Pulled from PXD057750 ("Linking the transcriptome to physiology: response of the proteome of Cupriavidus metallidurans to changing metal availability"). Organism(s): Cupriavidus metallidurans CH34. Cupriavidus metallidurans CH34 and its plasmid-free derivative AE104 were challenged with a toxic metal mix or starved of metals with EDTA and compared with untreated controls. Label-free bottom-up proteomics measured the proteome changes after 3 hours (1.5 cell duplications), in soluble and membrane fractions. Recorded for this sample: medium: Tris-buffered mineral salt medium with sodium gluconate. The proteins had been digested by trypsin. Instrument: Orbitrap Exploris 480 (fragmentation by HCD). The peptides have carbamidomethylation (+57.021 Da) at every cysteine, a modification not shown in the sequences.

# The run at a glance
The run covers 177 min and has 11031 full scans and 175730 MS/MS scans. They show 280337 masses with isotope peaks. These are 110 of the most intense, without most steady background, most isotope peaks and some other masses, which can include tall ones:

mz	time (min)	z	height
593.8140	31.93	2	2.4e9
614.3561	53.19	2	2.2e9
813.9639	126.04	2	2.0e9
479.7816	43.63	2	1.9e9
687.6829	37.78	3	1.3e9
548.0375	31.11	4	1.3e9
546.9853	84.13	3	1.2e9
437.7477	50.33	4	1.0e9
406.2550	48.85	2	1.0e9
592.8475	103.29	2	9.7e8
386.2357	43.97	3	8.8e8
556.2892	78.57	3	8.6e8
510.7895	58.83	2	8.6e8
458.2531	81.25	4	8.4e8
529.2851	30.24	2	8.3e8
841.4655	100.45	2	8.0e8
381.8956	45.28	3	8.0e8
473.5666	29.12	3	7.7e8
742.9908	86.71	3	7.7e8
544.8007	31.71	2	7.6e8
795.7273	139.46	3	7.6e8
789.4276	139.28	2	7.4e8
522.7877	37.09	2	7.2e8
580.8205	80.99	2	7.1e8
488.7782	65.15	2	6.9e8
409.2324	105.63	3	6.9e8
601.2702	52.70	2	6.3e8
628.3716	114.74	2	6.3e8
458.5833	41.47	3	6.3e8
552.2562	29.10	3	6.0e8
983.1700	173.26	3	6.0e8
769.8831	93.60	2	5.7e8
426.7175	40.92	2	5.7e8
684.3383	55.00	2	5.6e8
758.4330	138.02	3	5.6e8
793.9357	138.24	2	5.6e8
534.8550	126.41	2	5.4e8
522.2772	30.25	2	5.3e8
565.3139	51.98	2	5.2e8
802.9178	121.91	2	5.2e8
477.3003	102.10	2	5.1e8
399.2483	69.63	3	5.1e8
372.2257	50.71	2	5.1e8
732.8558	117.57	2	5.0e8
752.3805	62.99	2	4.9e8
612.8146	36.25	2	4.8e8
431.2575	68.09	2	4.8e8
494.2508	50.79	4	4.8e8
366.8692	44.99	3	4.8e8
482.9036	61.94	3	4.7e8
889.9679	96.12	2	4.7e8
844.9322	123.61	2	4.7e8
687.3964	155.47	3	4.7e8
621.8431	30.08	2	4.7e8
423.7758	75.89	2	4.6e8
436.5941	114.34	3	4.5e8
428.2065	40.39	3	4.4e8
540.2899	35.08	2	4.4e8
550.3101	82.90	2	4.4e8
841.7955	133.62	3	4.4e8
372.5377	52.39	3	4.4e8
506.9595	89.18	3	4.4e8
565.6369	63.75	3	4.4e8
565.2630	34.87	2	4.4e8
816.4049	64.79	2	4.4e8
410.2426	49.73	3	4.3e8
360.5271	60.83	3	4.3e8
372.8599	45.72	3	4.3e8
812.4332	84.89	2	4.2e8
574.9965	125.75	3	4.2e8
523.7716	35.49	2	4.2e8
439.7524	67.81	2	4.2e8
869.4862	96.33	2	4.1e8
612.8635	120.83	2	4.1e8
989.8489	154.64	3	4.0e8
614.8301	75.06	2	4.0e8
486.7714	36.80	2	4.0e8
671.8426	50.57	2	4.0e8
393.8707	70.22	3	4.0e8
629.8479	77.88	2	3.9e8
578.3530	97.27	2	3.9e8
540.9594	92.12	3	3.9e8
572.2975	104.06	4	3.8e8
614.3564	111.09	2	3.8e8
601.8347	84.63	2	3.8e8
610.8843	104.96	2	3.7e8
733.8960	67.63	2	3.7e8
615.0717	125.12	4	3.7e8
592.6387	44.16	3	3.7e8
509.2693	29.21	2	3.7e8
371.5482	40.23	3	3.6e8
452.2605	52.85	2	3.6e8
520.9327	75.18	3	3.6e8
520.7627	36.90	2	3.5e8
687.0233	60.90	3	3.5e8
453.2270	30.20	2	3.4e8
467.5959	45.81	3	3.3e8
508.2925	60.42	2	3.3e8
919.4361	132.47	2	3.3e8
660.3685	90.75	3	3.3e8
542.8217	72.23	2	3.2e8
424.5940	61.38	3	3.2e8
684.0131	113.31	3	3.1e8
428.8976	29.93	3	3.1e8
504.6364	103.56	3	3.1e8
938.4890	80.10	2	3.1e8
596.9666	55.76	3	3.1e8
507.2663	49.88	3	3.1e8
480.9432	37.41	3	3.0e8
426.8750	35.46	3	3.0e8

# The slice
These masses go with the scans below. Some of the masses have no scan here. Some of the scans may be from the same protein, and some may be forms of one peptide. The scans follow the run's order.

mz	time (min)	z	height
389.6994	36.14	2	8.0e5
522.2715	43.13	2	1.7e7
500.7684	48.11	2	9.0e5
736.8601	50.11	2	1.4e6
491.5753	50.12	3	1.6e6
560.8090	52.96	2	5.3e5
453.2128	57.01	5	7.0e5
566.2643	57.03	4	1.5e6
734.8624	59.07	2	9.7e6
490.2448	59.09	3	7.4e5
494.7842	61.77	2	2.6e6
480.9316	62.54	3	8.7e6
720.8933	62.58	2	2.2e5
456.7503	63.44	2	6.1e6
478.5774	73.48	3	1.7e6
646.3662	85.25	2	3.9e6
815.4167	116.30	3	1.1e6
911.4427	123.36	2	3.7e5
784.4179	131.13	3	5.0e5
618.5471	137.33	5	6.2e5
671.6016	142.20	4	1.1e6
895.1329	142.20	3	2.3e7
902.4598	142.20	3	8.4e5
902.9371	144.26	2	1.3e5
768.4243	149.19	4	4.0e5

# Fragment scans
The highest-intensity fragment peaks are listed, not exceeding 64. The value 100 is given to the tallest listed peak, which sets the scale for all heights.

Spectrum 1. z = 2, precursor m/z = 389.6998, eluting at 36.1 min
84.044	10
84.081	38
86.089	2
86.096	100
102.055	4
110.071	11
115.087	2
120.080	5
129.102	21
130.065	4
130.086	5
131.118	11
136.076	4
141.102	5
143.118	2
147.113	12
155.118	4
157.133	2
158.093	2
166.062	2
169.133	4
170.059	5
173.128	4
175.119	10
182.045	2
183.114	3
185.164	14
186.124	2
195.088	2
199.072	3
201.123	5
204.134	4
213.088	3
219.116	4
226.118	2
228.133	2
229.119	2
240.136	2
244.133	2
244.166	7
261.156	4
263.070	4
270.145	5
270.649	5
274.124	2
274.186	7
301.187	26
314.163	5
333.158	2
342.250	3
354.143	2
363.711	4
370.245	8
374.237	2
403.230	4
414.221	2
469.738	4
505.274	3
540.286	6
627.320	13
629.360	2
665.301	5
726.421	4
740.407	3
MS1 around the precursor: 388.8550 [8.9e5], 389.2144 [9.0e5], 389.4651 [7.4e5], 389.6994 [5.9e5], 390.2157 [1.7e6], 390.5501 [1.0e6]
Peaks accounted for: 84.081: K-NH3 immonium, 86.096: L/I immonium, 120.080: F immonium, 129.102: y1-H2O, 130.086: y1-NH3, 147.113: y1, 186.124: y2-H2O, 204.134: y2, 274.124: b2, 301.187: y3, 333.158: y6++, 505.274: y5, 665.301: y6
Plausible peptides: {"LCGFPGK": "95%"}
Protein: 3'-5' exonuclease (Rmet_2114, Q1LLI3)
Probably mixed in: LVESLSHEVR (3+), giving 175.119: y1, 274.186: y2, 403.230: y3, 540.286: y4, 627.320: y5, 740.407: y6

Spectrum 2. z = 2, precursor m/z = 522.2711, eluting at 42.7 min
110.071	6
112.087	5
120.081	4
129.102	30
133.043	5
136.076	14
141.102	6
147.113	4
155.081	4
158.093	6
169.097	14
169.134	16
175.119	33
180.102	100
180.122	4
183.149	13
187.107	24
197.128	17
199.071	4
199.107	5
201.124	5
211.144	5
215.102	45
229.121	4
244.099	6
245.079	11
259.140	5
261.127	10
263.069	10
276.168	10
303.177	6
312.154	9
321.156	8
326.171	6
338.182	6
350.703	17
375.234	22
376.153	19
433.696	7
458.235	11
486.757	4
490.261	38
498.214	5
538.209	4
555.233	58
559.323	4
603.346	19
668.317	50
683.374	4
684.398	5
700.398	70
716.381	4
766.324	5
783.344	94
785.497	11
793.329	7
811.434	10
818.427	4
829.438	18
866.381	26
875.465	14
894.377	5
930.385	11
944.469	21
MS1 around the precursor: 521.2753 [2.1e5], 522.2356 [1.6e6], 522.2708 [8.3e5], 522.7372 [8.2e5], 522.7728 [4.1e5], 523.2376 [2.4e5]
Peaks accounted for: 112.087: R-NH3 immonium, 158.093: y1-NH3, 175.119: y1, 187.107: a2, 215.102: b2, 259.140: y2-NH3, 276.168: y2, 326.171: int. PID, 350.703: y6++, 375.234: y3, 490.261: y4, 603.346: y5, 683.374: y6-NH3, 700.398: y6, 811.434: y7-H2O, 829.438: y7, 944.469: y8
Plausible peptides: {"VDEPIDVTR": "99%"}
Protein: Membrane-bound lytic murein transglycosylase B (mltB, Q1LQF8)
Probably mixed in: LM(+15.99)DLGCYR (2+), giving 261.127: b2, 338.182: y2, 376.153: b3, 498.214: y3, 555.233: y4, 668.317: y5, 783.344: y6, 930.385: y7

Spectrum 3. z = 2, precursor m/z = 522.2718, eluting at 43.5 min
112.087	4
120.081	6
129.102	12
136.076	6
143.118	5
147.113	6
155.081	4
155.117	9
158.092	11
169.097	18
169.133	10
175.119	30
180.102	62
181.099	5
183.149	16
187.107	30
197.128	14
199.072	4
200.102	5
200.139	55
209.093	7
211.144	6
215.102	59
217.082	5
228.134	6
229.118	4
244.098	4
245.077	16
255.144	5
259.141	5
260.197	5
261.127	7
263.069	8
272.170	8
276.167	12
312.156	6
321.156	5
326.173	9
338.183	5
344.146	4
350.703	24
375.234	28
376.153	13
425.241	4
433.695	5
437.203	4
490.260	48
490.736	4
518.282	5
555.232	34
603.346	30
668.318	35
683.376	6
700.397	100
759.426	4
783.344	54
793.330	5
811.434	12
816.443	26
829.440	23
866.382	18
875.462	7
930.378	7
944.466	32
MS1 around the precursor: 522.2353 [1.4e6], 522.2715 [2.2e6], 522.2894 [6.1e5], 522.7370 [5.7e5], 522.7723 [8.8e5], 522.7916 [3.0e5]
The same precursor as scan 2. The peaks in common include scan 2's y2, y3, y4, y5, y6, y6++, y7 and y8.
Peaks accounted for: 112.087: R-NH3 immonium, 158.092: y1-NH3, 175.119: y1, 183.149: int. PI-CO, 187.107: a2, 211.144: int. PI, 215.102: b2, 217.082: int. DE-CO, 229.118: int. ID, 245.077: int. DE, 259.141: y2-NH3, 276.167: y2, 326.173: int. PID, 344.146: b3, 350.703: y6++, 375.234: y3, 425.241: int. PIDV, 490.260: y4, 603.346: y5, 683.376: y6-NH3, 700.397: y6, 811.434: y7-H2O, 829.440: y7, 944.466: y8
Plausible peptides: {"VDEPIDVTR": "99%"}
Protein: Membrane-bound lytic murein transglycosylase B (mltB, Q1LQF8)
Probably mixed in: LM(+15.99)DLGCYR (2+), giving 261.127: b2, 338.183: y2, 376.153: b3, 555.232: y4, 668.318: y5, 783.344: y6, 930.378: y7

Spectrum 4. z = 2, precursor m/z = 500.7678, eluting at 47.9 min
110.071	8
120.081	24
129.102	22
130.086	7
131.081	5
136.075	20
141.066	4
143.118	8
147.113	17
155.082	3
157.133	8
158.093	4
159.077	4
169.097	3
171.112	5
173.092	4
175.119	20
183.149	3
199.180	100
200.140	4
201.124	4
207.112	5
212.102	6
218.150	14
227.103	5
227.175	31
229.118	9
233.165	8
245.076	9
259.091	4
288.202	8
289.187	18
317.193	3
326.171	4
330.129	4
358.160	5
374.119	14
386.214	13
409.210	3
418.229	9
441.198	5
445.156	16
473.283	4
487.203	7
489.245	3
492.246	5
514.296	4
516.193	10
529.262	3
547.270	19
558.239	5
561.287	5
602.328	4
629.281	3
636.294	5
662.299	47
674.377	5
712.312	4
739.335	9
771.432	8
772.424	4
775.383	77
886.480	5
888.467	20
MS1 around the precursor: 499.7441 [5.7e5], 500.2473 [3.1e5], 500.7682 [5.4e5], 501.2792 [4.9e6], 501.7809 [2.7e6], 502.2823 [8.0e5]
Peaks accounted for: 129.102: y1-H2O, 130.086: y1-NH3, 131.081: a2, 141.066: b2-H2O, 147.113: y1, 159.077: b2, 200.140: y2-H2O, 201.124: y2-NH3, 212.102: b3-H2O, 218.150: y2, 386.214: y7++, 561.287: y5, 674.377: y6, 771.432: y7
Plausible peptides: {"ASAPLDDLAK": "90%"}
Protein: 3'-5' exonuclease (Rmet_2114, Q1LLI3)
Probably mixed in: LLIDEEAAK (2+), giving 227.175: b2, 289.187: y3, 418.229: y4, 547.270: y5, 662.299: y6, 775.383: y7, 888.467: y8

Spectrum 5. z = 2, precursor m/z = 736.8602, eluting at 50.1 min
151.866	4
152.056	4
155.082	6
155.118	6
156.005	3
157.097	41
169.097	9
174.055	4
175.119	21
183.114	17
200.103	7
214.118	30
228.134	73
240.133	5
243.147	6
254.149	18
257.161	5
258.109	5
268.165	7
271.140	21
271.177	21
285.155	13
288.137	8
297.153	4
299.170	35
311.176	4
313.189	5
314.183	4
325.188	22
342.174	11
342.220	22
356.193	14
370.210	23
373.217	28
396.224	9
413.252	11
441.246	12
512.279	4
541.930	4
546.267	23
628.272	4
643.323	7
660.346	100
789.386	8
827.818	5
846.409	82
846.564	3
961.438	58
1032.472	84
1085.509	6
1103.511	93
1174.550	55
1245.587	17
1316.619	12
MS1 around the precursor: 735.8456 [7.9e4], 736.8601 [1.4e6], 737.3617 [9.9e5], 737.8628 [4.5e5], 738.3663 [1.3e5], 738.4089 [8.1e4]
Peaks accounted for: 157.097: b2, 175.119: y1, 214.118: int. AAA, 228.134: b3, 258.109: int. AAD, 271.177: a4, 285.155: int. AAAA, 299.170: b4, 313.189: int. VAAA, 356.193: y3-NH3, 370.210: b5, 373.217: y3, 413.252: a6, 441.246: b6, 512.279: b7, 546.267: y4-NH3, 643.323: y5-NH3, 660.346: y5, 789.386: y6, 846.409: y7, 961.438: y8, 1032.472: y9, 1085.509: y10-H2O, 1103.511: y10, 1174.550: y11, 1245.587: y12, 1316.619: y13
Plausible peptides: {"GVAAAAADGEPW(+3.99)PTR": "90%"}
Protein: Membrane-bound lytic murein transglycosylase B (mltB, Q1LQF8)

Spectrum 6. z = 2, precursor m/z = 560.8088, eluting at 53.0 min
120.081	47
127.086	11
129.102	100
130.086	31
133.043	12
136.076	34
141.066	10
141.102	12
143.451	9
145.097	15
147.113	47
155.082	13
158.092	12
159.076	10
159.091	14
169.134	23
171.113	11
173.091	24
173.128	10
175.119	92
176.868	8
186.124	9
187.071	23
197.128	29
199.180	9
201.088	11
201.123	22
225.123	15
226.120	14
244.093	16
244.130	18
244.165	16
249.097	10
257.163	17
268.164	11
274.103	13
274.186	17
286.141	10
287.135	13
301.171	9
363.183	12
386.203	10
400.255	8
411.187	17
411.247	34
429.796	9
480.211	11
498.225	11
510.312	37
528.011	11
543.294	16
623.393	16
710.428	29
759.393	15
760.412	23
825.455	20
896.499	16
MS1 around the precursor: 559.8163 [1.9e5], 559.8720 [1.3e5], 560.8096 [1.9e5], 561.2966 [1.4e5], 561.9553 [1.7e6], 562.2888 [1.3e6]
Peaks accounted for: 158.092: y1-NH3, 175.119: y1, 197.128: a2, 225.123: b2, 257.163: y2-NH3, 268.164: a3, 274.103: int. ADS, 274.186: y2, 411.187: b4, 411.247: y3, 480.211: b5-H2O, 498.225: b5, 510.312: y4, 623.393: y5, 710.428: y6, 825.455: y7, 896.499: y8
Plausible peptides: {"(-18.01)-EIADSLVHVR": "75%"}
Protein: Glutamyl-Q tRNA(Asp) synthetase (gluQ, Q1LK68), if the peptide is right

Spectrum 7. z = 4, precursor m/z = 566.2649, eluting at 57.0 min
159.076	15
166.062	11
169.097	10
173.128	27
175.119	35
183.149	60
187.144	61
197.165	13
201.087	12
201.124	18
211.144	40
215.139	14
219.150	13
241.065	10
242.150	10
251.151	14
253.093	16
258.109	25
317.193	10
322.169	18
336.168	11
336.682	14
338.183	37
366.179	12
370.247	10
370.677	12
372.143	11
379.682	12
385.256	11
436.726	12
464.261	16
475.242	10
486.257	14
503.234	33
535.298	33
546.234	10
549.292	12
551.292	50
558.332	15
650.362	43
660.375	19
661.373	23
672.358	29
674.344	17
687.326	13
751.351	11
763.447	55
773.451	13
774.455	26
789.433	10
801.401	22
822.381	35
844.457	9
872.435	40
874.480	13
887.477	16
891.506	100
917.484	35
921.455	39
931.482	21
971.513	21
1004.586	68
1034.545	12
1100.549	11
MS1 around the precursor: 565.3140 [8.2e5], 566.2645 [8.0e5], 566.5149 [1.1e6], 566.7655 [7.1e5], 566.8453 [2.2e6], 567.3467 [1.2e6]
Peaks accounted for: 175.119: y1, 251.151: b2, 317.193: y3, 336.168: b6++, 336.682: y6++, 338.183: a3, 366.179: b3, 370.677: b7-H2O++, 379.682: b7++, 436.726: y8++, 464.261: y4, 475.242: a4, 486.257: y9++, 503.234: b4, 535.298: y5, 546.234: b10++, 672.358: y6, 687.326: y13++, 801.401: y7, 872.435: y8, 971.513: y9, 1100.549: y10
Plausible peptides: {"LHDHPASMSDAEVAEHAFAAR": "99%"}
Protein: 3'-5' exonuclease (Rmet_2114, Q1LLI3)
Probably mixed in: KLQLVGVGYR (2+), giving 370.247: b3, 551.292: y5, 650.362: y6, 763.447: y7, 891.506: y8, 1004.586: y9

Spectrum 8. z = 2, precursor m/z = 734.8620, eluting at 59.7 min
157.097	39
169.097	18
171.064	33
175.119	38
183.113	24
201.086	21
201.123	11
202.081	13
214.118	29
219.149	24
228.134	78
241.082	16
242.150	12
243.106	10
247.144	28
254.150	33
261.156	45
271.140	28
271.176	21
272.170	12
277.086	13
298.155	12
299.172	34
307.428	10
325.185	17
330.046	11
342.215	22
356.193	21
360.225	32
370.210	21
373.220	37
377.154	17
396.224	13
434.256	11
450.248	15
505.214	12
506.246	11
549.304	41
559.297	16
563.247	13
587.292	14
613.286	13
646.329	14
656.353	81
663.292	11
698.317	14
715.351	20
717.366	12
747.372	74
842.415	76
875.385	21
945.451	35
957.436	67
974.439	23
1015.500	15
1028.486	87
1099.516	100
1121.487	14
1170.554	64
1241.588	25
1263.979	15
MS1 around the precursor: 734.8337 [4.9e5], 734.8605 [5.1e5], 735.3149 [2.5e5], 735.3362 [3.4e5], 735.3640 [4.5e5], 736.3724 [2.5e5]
Against scan 5, the neutral mass is about 4.00 Da lighter. Recurring here: that scan's b2, b3, b4, b5, y1 and y3. Shifted by that mass: scan 5's y5 to 656.353, y7 to 842.415, y8 to 957.436, y9 to 1028.486, y10 to 1099.516.
Peaks accounted for: 157.097: b2, 175.119: y1, 214.118: int. AAA, 228.134: b3, 242.150: int. VAA, 271.176: a4, 299.172: b4, 342.215: a5, 356.193: y3-NH3, 370.210: b5, 373.220: y3, 559.297: y4, 656.353: y5, 842.415: y7, 957.436: y8, 1028.486: y9, 1099.516: y10, 1170.554: y11, 1241.588: y12
Plausible peptides: {"GVAAAAADGEPWPTR": "99%"}
Protein: Membrane-bound lytic murein transglycosylase B (mltB, Q1LQF8)

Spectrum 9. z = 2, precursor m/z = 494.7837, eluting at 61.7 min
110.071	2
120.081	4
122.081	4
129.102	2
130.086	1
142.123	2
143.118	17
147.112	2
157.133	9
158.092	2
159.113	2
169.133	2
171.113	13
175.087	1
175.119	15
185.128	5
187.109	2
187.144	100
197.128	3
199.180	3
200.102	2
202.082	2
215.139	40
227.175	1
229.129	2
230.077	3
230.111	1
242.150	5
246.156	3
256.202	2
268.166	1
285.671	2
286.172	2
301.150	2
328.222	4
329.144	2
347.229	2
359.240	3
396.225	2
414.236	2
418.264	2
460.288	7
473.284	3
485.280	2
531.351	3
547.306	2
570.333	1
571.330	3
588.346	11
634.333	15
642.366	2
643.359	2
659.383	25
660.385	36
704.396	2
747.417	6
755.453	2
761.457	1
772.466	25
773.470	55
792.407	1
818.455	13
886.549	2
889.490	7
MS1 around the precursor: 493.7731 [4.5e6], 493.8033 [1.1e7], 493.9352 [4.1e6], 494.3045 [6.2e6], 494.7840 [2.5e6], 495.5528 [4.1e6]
Peaks accounted for: 143.118: a2, 158.092: y1-NH3, 171.113: b2, 175.119: y1, 242.150: b3, 547.306: y4, 634.333: y5, 747.417: y6, 818.455: y7, 889.490: y8
Plausible peptides: {"VAAISCVLR": "99%"}
Protein: 3'-5' exonuclease (Rmet_2114, Q1LLI3)
Probably mixed in: NDVMLASLK (2+), giving 147.112: y1, 230.077: b2, 329.144: b3, 347.229: y3, 418.264: y4, 531.351: y5, 761.457: y7

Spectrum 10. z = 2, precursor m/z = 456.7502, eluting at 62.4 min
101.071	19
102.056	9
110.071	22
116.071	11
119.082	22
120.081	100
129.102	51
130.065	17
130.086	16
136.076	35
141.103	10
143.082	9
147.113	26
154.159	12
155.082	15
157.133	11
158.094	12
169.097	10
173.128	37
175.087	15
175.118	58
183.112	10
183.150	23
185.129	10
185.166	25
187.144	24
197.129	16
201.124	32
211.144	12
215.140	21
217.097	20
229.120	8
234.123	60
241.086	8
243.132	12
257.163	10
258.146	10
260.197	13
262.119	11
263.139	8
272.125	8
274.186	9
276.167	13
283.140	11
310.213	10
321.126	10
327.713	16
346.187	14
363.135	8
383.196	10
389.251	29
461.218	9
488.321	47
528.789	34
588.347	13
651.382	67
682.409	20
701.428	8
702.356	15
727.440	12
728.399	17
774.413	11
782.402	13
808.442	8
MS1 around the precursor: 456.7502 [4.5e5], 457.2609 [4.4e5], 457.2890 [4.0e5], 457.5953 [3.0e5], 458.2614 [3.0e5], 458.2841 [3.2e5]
Peaks accounted for: 120.081: F immonium, 136.076: Y immonium, 158.094: y1-NH3, 175.118: y1, 234.123: a2, 262.119: b2, 276.167: y2, 389.251: y3, 488.321: y4, 651.382: y5
Plausible peptides: {"NFYVLTR": "98%"}
Protein: Membrane-bound lytic murein transglycosylase B (mltB, Q1LQF8)

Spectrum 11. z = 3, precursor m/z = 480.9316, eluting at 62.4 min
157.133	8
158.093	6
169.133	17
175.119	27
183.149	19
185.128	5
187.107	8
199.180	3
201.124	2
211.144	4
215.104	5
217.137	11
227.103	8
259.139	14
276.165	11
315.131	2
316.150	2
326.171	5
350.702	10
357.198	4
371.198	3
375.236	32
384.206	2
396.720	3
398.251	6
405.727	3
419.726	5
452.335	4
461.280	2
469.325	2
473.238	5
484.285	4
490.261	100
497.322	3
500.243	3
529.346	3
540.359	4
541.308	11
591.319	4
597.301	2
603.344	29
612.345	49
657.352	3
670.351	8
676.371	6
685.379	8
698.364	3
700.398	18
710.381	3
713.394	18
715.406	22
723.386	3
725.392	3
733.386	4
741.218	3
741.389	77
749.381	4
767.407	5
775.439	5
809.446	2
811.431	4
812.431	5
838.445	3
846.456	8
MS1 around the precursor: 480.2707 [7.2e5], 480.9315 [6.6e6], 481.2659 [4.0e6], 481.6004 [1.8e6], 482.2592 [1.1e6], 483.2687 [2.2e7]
Compared with scan 3, this peptide measures about 397.24 Da heavier. Recurring here: that scan's y1, y2, y3, y4, y5, y6 and y6++. Moved by the same mass: that scan's b2 to 612.345 (b6 here), b3 to 741.389 (b7 here).
Peaks accounted for: 158.093: y1-NH3, 175.119: y1, 183.149: int. PI-CO, 187.107: int. VD-CO, 201.124: int. VT, 211.144: int. PI, 215.104: int. VD, 227.103: int. EP, 259.139: y2-NH3, 276.165: y2, 316.150: int. DVT, 326.171: int. PID, 350.702: y6++, 371.198: b7++, 375.236: y3, 398.251: b4, 419.726: b8++, 469.325: a5, 473.238: y4-NH3, 484.285: int. LRVD, 490.261: y4, 497.322: b5, 500.243: int. RVDE, 591.319: y10-H2O++, 603.344: y5, 612.345: b6, 676.371: y12-H2O++, 685.379: y12++, 700.398: y6, 713.394: a7, 723.386: b7-H2O, 741.389: b7, 811.431: y7-H2O, 838.445: b8
Plausible peptides: {"AGLRVDEPIDVTR": "99%"}
Protein: Membrane-bound lytic murein transglycosylase B (mltB, Q1LQF8)

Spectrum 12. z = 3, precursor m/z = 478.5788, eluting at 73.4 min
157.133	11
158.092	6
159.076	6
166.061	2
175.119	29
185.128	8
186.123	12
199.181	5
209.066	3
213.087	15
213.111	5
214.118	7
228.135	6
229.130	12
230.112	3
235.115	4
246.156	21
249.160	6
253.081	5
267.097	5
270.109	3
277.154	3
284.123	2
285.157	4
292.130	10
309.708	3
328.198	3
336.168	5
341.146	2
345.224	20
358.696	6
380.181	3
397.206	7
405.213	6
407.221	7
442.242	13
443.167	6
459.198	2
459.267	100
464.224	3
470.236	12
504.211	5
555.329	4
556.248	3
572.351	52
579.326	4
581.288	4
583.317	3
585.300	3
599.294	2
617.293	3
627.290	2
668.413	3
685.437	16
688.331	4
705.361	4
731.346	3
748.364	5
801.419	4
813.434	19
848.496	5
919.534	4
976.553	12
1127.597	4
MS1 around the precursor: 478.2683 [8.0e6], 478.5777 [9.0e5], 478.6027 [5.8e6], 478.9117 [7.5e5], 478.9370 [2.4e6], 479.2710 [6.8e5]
Peaks accounted for: 158.092: y1-NH3, 159.076: b2, 175.119: y1, 358.696: y5++, 407.221: y6++, 579.326: y4, 813.434: y6
Plausible peptides: {"TGSDFLPHYLQR": "65%"}
Protein: 3'-5' exonuclease (Rmet_2114, Q1LLI3), if the peptide is right

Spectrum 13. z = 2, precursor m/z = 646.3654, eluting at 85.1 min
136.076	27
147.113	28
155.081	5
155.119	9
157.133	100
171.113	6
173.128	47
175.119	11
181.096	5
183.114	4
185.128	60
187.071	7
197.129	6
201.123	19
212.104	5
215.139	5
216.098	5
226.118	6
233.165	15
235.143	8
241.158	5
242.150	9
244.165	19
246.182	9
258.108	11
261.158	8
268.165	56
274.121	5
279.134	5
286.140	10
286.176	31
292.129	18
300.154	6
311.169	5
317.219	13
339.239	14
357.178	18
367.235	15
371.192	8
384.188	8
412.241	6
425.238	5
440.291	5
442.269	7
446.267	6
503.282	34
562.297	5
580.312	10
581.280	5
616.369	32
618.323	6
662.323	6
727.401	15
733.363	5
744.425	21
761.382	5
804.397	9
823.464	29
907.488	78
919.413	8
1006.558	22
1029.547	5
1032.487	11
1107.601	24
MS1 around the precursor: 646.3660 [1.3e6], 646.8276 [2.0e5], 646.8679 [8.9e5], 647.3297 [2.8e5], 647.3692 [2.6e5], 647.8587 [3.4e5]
Peaks accounted for: 136.076: Y immonium, 147.113: y1, 157.133: a2, 171.113: int. LG, 173.128: int. TV-CO, 183.114: int. TV-H2O, 185.128: b2, 187.071: int. GE, 197.129: int. LT-H2O, 201.123: int. TV, 215.139: int. LT, 242.150: int. QL, 246.182: y2, 258.108: int. GEA, 268.165: b3-H2O, 286.176: b3, 292.129: int. YQ, 300.154: int. LGE, 317.219: y3, 357.178: int. GEAV, 367.235: b4-H2O, 371.192: int. LGEA, 503.282: y5, 616.369: y6, 727.401: y7-NH3, 744.425: y7, 907.488: y8, 1006.558: y9, 1107.601: y10
Plausible peptides: {"ALTVYQLGEAVK": "99%"}
Protein: Membrane-bound lytic murein transglycosylase B (mltB, Q1LQF8)

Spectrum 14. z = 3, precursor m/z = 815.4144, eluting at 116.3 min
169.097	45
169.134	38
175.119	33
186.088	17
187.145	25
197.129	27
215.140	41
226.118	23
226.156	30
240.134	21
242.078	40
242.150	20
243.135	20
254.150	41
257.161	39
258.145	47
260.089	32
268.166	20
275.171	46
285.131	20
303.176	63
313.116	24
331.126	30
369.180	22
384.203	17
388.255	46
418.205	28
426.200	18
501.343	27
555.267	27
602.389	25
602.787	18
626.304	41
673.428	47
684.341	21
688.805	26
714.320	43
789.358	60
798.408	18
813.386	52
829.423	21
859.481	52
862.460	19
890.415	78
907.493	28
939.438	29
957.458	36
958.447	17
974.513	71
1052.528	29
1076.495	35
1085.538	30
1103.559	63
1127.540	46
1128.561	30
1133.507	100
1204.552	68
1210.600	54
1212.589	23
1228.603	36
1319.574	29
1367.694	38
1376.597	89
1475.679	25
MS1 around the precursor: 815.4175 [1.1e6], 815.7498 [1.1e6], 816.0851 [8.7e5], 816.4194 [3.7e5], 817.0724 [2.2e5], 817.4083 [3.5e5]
Peaks accounted for: 187.145: int. TL-CO, 197.129: int. TL-H2O, 215.140: int. TL, 242.078: b3-H2O, 242.150: int. IQ, 243.135: int. LE, 257.161: y2-H2O, 258.145: y2-NH3, 260.089: b3, 275.171: y2, 313.116: b4-H2O, 331.126: b4, 384.203: int. VFH, 388.255: y3, 501.343: y4, 555.267: b12-H2O++, 602.389: y5, 673.428: y6, 714.320: b7, 813.386: b8, 859.481: y8, 939.438: b10-H2O, 957.458: b10, 974.513: y9, 1052.528: b11-H2O, 1085.538: b22++, 1103.559: y10, 1127.540: b12, 1210.600: b13-H2O, 1228.603: b13
Plausible peptides: {"DGSAVFHVGSLGTLEDGEATLIQK": "99%"}
Protein: 3'-5' exonuclease (Rmet_2114, Q1LLI3)

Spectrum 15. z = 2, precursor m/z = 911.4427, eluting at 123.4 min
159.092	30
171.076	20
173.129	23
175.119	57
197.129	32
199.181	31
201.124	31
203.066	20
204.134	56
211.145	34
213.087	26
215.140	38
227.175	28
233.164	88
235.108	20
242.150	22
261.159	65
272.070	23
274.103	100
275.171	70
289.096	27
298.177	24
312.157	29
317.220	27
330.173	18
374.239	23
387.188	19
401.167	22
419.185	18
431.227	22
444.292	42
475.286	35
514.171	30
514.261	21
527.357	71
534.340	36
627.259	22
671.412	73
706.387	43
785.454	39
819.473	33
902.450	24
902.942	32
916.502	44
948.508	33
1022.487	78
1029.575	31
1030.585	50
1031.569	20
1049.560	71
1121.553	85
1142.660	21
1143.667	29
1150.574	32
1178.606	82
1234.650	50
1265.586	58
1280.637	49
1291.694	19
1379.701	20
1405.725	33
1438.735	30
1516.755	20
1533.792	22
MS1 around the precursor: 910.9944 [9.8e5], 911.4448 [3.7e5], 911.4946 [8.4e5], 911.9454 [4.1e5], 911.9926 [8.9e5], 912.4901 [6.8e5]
Peaks accounted for: 175.119: y1, 272.070: b2-NH3, 289.096: b2, 514.171: b4-NH3, 534.340: y4, 627.259: b5-NH3, 706.387: y6, 819.473: y7, 948.508: y8, 1049.560: y9, 1178.606: y10, 1291.694: y11, 1405.725: y12, 1516.755: y13-NH3, 1533.792: y13
Plausible peptides: {"QCQNLETELGDFVLR": "99%"}
Protein: Glutamyl-Q tRNA(Asp) synthetase (gluQ, Q1LK68)
Probably mixed in: SDALYESSIQSLPLLGK (2+), giving 203.066: b2, 204.134: y2, 274.103: b3, 317.220: y3, 387.188: b4, 527.357: y5

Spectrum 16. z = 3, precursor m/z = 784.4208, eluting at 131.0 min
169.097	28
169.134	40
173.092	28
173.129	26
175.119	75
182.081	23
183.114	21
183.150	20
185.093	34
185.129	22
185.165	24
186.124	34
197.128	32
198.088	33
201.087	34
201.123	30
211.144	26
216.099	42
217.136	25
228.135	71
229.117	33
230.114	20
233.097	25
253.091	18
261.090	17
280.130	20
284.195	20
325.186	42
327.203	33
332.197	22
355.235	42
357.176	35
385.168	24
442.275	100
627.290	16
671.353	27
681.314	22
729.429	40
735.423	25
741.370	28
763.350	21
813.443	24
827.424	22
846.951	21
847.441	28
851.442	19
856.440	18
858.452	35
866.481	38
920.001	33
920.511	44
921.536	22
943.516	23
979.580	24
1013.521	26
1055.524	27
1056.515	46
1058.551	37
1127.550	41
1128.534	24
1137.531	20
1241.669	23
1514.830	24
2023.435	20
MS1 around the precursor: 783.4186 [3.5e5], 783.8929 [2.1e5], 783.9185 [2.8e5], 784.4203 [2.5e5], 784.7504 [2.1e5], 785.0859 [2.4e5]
Peaks accounted for: -
Plausible peptides: unidentified

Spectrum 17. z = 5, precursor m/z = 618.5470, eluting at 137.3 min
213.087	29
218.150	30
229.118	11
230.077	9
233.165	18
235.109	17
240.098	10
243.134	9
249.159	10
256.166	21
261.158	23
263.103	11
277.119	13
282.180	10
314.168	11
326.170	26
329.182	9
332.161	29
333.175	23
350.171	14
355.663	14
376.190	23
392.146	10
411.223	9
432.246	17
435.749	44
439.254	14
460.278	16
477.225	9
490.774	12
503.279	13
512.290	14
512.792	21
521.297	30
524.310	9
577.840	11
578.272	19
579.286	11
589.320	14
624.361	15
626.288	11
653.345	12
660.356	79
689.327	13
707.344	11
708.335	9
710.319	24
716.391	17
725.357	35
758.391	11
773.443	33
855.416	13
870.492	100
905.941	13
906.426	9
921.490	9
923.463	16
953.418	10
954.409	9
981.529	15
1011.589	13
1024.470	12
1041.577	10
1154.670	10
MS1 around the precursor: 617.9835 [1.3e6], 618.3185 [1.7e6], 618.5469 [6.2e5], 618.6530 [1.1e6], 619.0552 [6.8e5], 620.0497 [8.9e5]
Peaks accounted for: 333.175: y3, 432.246: y4, 503.279: y5, 512.290: b9-H2O++, 512.792: b9-NH3++, 521.297: b9++, 577.840: b10++, 624.361: y12++, 716.391: y7, 758.391: b6, 1011.589: y10, 1041.577: b9, 1154.670: b10
Plausible peptides: {"QIHLEHLLGLPTPDYLHVPVVVNAVGEK isolated at M+1": "90%"}
Protein: Glutamyl-Q tRNA(Asp) synthetase (gluQ, Q1LK68)

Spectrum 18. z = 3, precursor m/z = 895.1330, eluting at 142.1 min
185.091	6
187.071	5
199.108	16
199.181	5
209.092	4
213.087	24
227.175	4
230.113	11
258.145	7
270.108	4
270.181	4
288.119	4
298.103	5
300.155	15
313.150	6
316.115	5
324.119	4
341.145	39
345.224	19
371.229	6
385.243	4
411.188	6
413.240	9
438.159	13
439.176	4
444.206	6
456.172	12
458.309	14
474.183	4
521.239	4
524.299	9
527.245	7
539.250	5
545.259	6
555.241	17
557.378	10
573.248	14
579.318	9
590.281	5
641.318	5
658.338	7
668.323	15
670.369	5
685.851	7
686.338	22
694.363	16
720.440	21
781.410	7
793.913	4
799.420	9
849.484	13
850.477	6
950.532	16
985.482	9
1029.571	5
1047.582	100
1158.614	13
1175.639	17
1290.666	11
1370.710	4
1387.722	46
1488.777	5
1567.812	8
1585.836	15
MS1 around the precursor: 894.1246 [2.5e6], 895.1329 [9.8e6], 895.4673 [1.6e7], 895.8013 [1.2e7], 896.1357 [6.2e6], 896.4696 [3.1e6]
Peaks accounted for: 185.091: int. PD-CO, 187.071: b2, 199.108: int. PT, 199.181: int. LI-CO, 213.087: int. PD, 227.175: int. LI, 258.145: int. TGV, 270.181: int. GVL, 288.119: a3, 298.103: b3-H2O, 300.155: int. IAD, 316.115: b3, 341.145: int. PDQ, 345.224: y3, 371.229: int. TGVL, 411.188: int. PTPD, 413.240: int. LIAD, 456.172: b5-H2O, 458.309: y4, 474.183: b5, 524.299: y9++, 539.250: int. PTPDQ, 545.259: a6, 555.241: b6-H2O, 557.378: y5, 573.248: b6, 579.318: y10-H2O++, 590.281: int. PTEYV, 658.338: a7, 668.323: b7-H2O, 685.851: y12-NH3++, 686.338: b7, 694.363: y12++, 720.440: y6, 781.410: b8-H2O, 799.420: b8, 849.484: y7, 950.532: y8, 985.482: b10, 1029.571: y9-H2O, 1047.582: y9, 1158.614: y10-NH3, 1175.639: y10, 1290.666: y11, 1370.710: y12-NH3, 1387.722: y12, 1488.777: y13, 1567.812: y14-H2O, 1585.836: y14
Plausible peptides: {"EGETGVLIADLPTPDQPTEYVIGLR": "99%"}
Protein: Membrane-bound lytic murein transglycosylase B (mltB, Q1LQF8)

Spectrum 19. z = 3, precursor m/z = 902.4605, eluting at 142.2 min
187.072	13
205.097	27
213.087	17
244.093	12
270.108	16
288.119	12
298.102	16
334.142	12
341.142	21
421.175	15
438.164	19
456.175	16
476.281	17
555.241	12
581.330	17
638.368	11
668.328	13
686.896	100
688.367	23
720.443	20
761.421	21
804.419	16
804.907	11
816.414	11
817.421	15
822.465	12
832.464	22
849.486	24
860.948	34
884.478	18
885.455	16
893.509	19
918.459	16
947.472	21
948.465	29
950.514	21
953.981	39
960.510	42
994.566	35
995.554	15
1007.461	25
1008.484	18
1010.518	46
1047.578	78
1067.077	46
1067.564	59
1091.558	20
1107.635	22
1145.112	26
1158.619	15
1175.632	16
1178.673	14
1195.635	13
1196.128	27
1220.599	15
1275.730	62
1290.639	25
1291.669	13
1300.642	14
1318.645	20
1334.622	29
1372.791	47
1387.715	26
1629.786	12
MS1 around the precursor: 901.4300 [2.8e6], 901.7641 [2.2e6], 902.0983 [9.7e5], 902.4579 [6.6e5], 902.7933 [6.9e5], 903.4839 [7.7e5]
Relative to scan 18, the neutral mass is about 21.98 Da heavier. Recurring here: that scan's b2, y6, y7, y8, y9, y10 and y12. Moved by the same mass: scan 18's b10 to 1007.461.
Peaks accounted for: 187.072: b2, 288.119: a3, 298.102: b3-H2O, 341.142: int. PDQ, 456.175: b5-H2O, 555.241: b6-H2O, 668.328: b7-H2O, 720.443: y6, 832.464: y7-NH3, 849.486: y7, 918.459: y16++, 950.514: y8, 953.981: y17++, 1007.461: b10, 1010.518: y18++, 1047.578: y9, 1067.077: y19++, 1145.112: y21++, 1158.619: y10-NH3, 1175.632: y10, 1195.635: y22++, 1196.128: y22++ M+1, 1300.642: b13-H2O, 1318.645: b13, 1387.715: y12
Plausible peptides: {"EGETGVLIADLPTPDQPTEYVIGLR, carrying a sodium ion in place of a proton (+21.982 Da) at an undetermined site": "90%"}
Protein: Membrane-bound lytic murein transglycosylase B (mltB, Q1LQF8)

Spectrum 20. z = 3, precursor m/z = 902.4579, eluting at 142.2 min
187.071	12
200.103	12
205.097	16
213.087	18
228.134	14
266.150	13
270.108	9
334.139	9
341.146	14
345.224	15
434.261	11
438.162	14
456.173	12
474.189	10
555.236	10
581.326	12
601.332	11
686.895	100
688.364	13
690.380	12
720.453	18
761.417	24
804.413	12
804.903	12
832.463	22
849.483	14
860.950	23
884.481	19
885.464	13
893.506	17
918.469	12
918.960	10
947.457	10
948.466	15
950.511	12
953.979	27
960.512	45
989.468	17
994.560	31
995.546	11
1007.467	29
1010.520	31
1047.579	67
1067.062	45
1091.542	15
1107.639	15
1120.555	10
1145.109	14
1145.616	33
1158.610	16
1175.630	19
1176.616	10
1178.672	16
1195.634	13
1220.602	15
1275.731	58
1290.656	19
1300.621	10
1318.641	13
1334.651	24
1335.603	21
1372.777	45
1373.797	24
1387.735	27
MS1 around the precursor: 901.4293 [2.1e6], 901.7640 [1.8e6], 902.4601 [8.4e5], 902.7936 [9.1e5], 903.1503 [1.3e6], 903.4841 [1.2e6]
Same precursor as scan 19 and at about the same time. The peaks in common include scan 19's y10, y12, y16++, y17++, y18++, y19++, y21++ and y22++.
Peaks accounted for: 187.071: b2, 341.146: int. PDQ, 345.224: y3, 456.173: b5-H2O, 474.189: b5, 555.236: b6-H2O, 720.453: y6, 832.463: y7-NH3, 849.483: y7, 918.469: y16++, 953.979: y17++, 989.468: b10-H2O, 1007.467: b10, 1010.520: y18++, 1047.579: y9, 1067.062: y19++, 1120.555: b11, 1145.109: y21++, 1145.616: y21++ M+1, 1158.610: y10-NH3, 1175.630: y10, 1195.634: y22++, 1290.656: y11, 1300.621: b13-H2O, 1318.641: b13, 1387.735: y12
Plausible peptides: {"EGETGVLIADLPTPDQPTEYVIGLR with a sodium ion in place of a proton (+21.982 Da); the site is not settled": "90%"}
Protein: Membrane-bound lytic murein transglycosylase B (mltB, Q1LQF8)

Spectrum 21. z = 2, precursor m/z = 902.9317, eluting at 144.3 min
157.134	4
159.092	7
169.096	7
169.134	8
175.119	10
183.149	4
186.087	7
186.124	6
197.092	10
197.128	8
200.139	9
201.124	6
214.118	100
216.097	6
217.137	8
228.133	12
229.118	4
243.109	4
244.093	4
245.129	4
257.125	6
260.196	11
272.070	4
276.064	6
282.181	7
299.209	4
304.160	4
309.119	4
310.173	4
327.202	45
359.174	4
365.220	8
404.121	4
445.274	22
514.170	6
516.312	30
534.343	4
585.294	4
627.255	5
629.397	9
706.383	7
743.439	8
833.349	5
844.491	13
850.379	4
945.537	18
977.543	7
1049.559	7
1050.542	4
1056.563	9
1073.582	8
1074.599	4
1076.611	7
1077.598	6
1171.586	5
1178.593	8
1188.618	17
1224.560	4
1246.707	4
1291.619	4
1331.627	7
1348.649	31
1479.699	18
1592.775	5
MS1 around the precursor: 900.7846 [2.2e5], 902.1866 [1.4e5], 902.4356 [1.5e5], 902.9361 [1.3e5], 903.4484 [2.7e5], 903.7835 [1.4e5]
Against scan 15, this peptide measures about 17.02 Da lighter. The peaks in common include scan 15's y1, y4, y6, y9 and y10. Moved by the same mass: scan 15's b2 to 272.070.
Peaks accounted for: 175.119: y1, 272.070: b2, 514.170: b4, 534.343: y4, 627.255: b5, 706.383: y6, 1049.559: y9, 1178.593: y10
Plausible peptides: {"(-17.03)-QCQNLETELGDFVLR": "90%"}
Protein: Glutamyl-Q tRNA(Asp) synthetase (gluQ, Q1LK68)

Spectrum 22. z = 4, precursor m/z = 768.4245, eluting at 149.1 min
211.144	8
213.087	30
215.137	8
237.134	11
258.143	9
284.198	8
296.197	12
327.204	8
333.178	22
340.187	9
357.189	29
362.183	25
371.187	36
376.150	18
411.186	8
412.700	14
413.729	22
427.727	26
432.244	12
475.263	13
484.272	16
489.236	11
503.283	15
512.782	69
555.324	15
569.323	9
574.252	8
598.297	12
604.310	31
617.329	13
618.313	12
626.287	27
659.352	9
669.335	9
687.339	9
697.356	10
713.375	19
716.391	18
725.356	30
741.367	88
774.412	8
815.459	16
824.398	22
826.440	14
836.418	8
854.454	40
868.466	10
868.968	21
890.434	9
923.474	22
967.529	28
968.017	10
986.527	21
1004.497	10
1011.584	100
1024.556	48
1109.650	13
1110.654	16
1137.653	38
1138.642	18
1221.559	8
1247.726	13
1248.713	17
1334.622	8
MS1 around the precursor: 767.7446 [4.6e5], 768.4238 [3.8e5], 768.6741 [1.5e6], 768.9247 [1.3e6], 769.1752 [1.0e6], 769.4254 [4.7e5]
Peaks accounted for: 211.144: int. LP, 213.087: int. PD, 237.134: int. HV, 258.143: y2-H2O, 284.198: int. LLG, 296.197: int. VPV, 333.178: y3, 362.183: b3, 371.187: b6++, 376.150: int. PDY, 411.186: int. PTPD, 427.727: b7++, 432.244: y4, 475.263: b4, 484.272: b8++, 489.236: int. PDYL, 503.283: y5, 512.782: b9++, 569.323: b10++, 574.252: int. PTPDY, 604.310: b5, 617.329: y6, 687.339: int. PTPDYL, 713.375: a6, 716.391: y7, 725.356: int. PDYLHV, 741.367: b6, 774.412: b14++, 815.459: y8, 854.454: b7, 868.466: y16++, 868.968: y16++ M+1, 967.529: b8, 1011.584: y10, 1024.556: b9, 1109.650: a10, 1110.654: y11, 1137.653: b10, 1247.726: y12
Plausible peptides: {"(-17.03)-QIHLEHLLGLPTPDYLHVPVVVNAVGEK": "99%"}
Protein: Glutamyl-Q tRNA(Asp) synthetase (gluQ, Q1LK68)

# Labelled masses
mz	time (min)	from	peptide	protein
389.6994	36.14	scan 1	LCGFPGK	3'-5' exonuclease (Q1LLI3)
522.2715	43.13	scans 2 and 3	VDEPIDVTR	mltB
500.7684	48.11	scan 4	ASAPLDDLAK	3'-5' exonuclease (Q1LLI3)
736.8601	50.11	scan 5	GVAAAAADGEPW(+3.99)PTR	mltB
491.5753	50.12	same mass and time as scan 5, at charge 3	GVAAAAADGEPW(+3.99)PTR	mltB
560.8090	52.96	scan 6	(-18.01)-EIADSLVHVR (uncertain)	gluQ, if the peptide is right
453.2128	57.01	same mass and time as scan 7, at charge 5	LHDHPASMSDAEVAEHAFAAR	3'-5' exonuclease (Q1LLI3)
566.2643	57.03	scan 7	LHDHPASMSDAEVAEHAFAAR	3'-5' exonuclease (Q1LLI3)
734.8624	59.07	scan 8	GVAAAAADGEPWPTR	mltB
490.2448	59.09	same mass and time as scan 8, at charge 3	GVAAAAADGEPWPTR	mltB
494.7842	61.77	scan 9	VAAISCVLR	3'-5' exonuclease (Q1LLI3)
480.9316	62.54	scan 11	AGLRVDEPIDVTR	mltB
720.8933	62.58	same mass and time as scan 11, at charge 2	AGLRVDEPIDVTR	mltB
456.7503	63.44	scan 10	NFYVLTR	mltB
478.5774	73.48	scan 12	TGSDFLPHYLQR (uncertain)	3'-5' exonuclease (Q1LLI3), if the peptide is right
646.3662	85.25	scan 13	ALTVYQLGEAVK	mltB
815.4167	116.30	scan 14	DGSAVFHVGSLGTLEDGEATLIQK	3'-5' exonuclease (Q1LLI3)
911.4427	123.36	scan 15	QCQNLETELGDFVLR	gluQ
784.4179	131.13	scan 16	unassigned	-
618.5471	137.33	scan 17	QIHLEHLLGLPTPDYLHVPVVVNAVGEK isolated at M+1	gluQ
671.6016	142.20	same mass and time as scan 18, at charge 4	EGETGVLIADLPTPDQPTEYVIGLR	mltB
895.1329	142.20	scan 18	EGETGVLIADLPTPDQPTEYVIGLR	mltB
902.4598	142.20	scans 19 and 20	EGETGVLIADLPTPDQPTEYVIGLR plus a sodium ion in place of a proton (+21.982 Da), site not determined	mltB
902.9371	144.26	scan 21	(-17.03)-QCQNLETELGDFVLR	gluQ
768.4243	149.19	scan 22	(-17.03)-QIHLEHLLGLPTPDYLHVPVVVNAVGEK	gluQ

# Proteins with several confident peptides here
- Scans 1, 4, 7, 9 and 14: 5 peptides of 3'-5' exonuclease (Rmet_2114, Q1LLI3). These scans cover residues 21-41, 57-65, 70-93 and 173-189 of its 278 residues. Scan 12 may belong here too.
- Scans 2, 3, 5, 8, 10, 11, 13, 18, 19 and 20: 6 peptides of Membrane-bound lytic murein transglycosylase B (mltB, Q1LQF8). These scans cover residues 319-333, 341-385 and 393-404 of its 408 residues.
- Scans 15, 17, 21 and 22: 2 peptides of Glutamyl-Q tRNA(Asp) synthetase (gluQ, Q1LK68). These scans cover residues 161-175 and 212-239 of its 310 residues. Scan 6 may belong here too.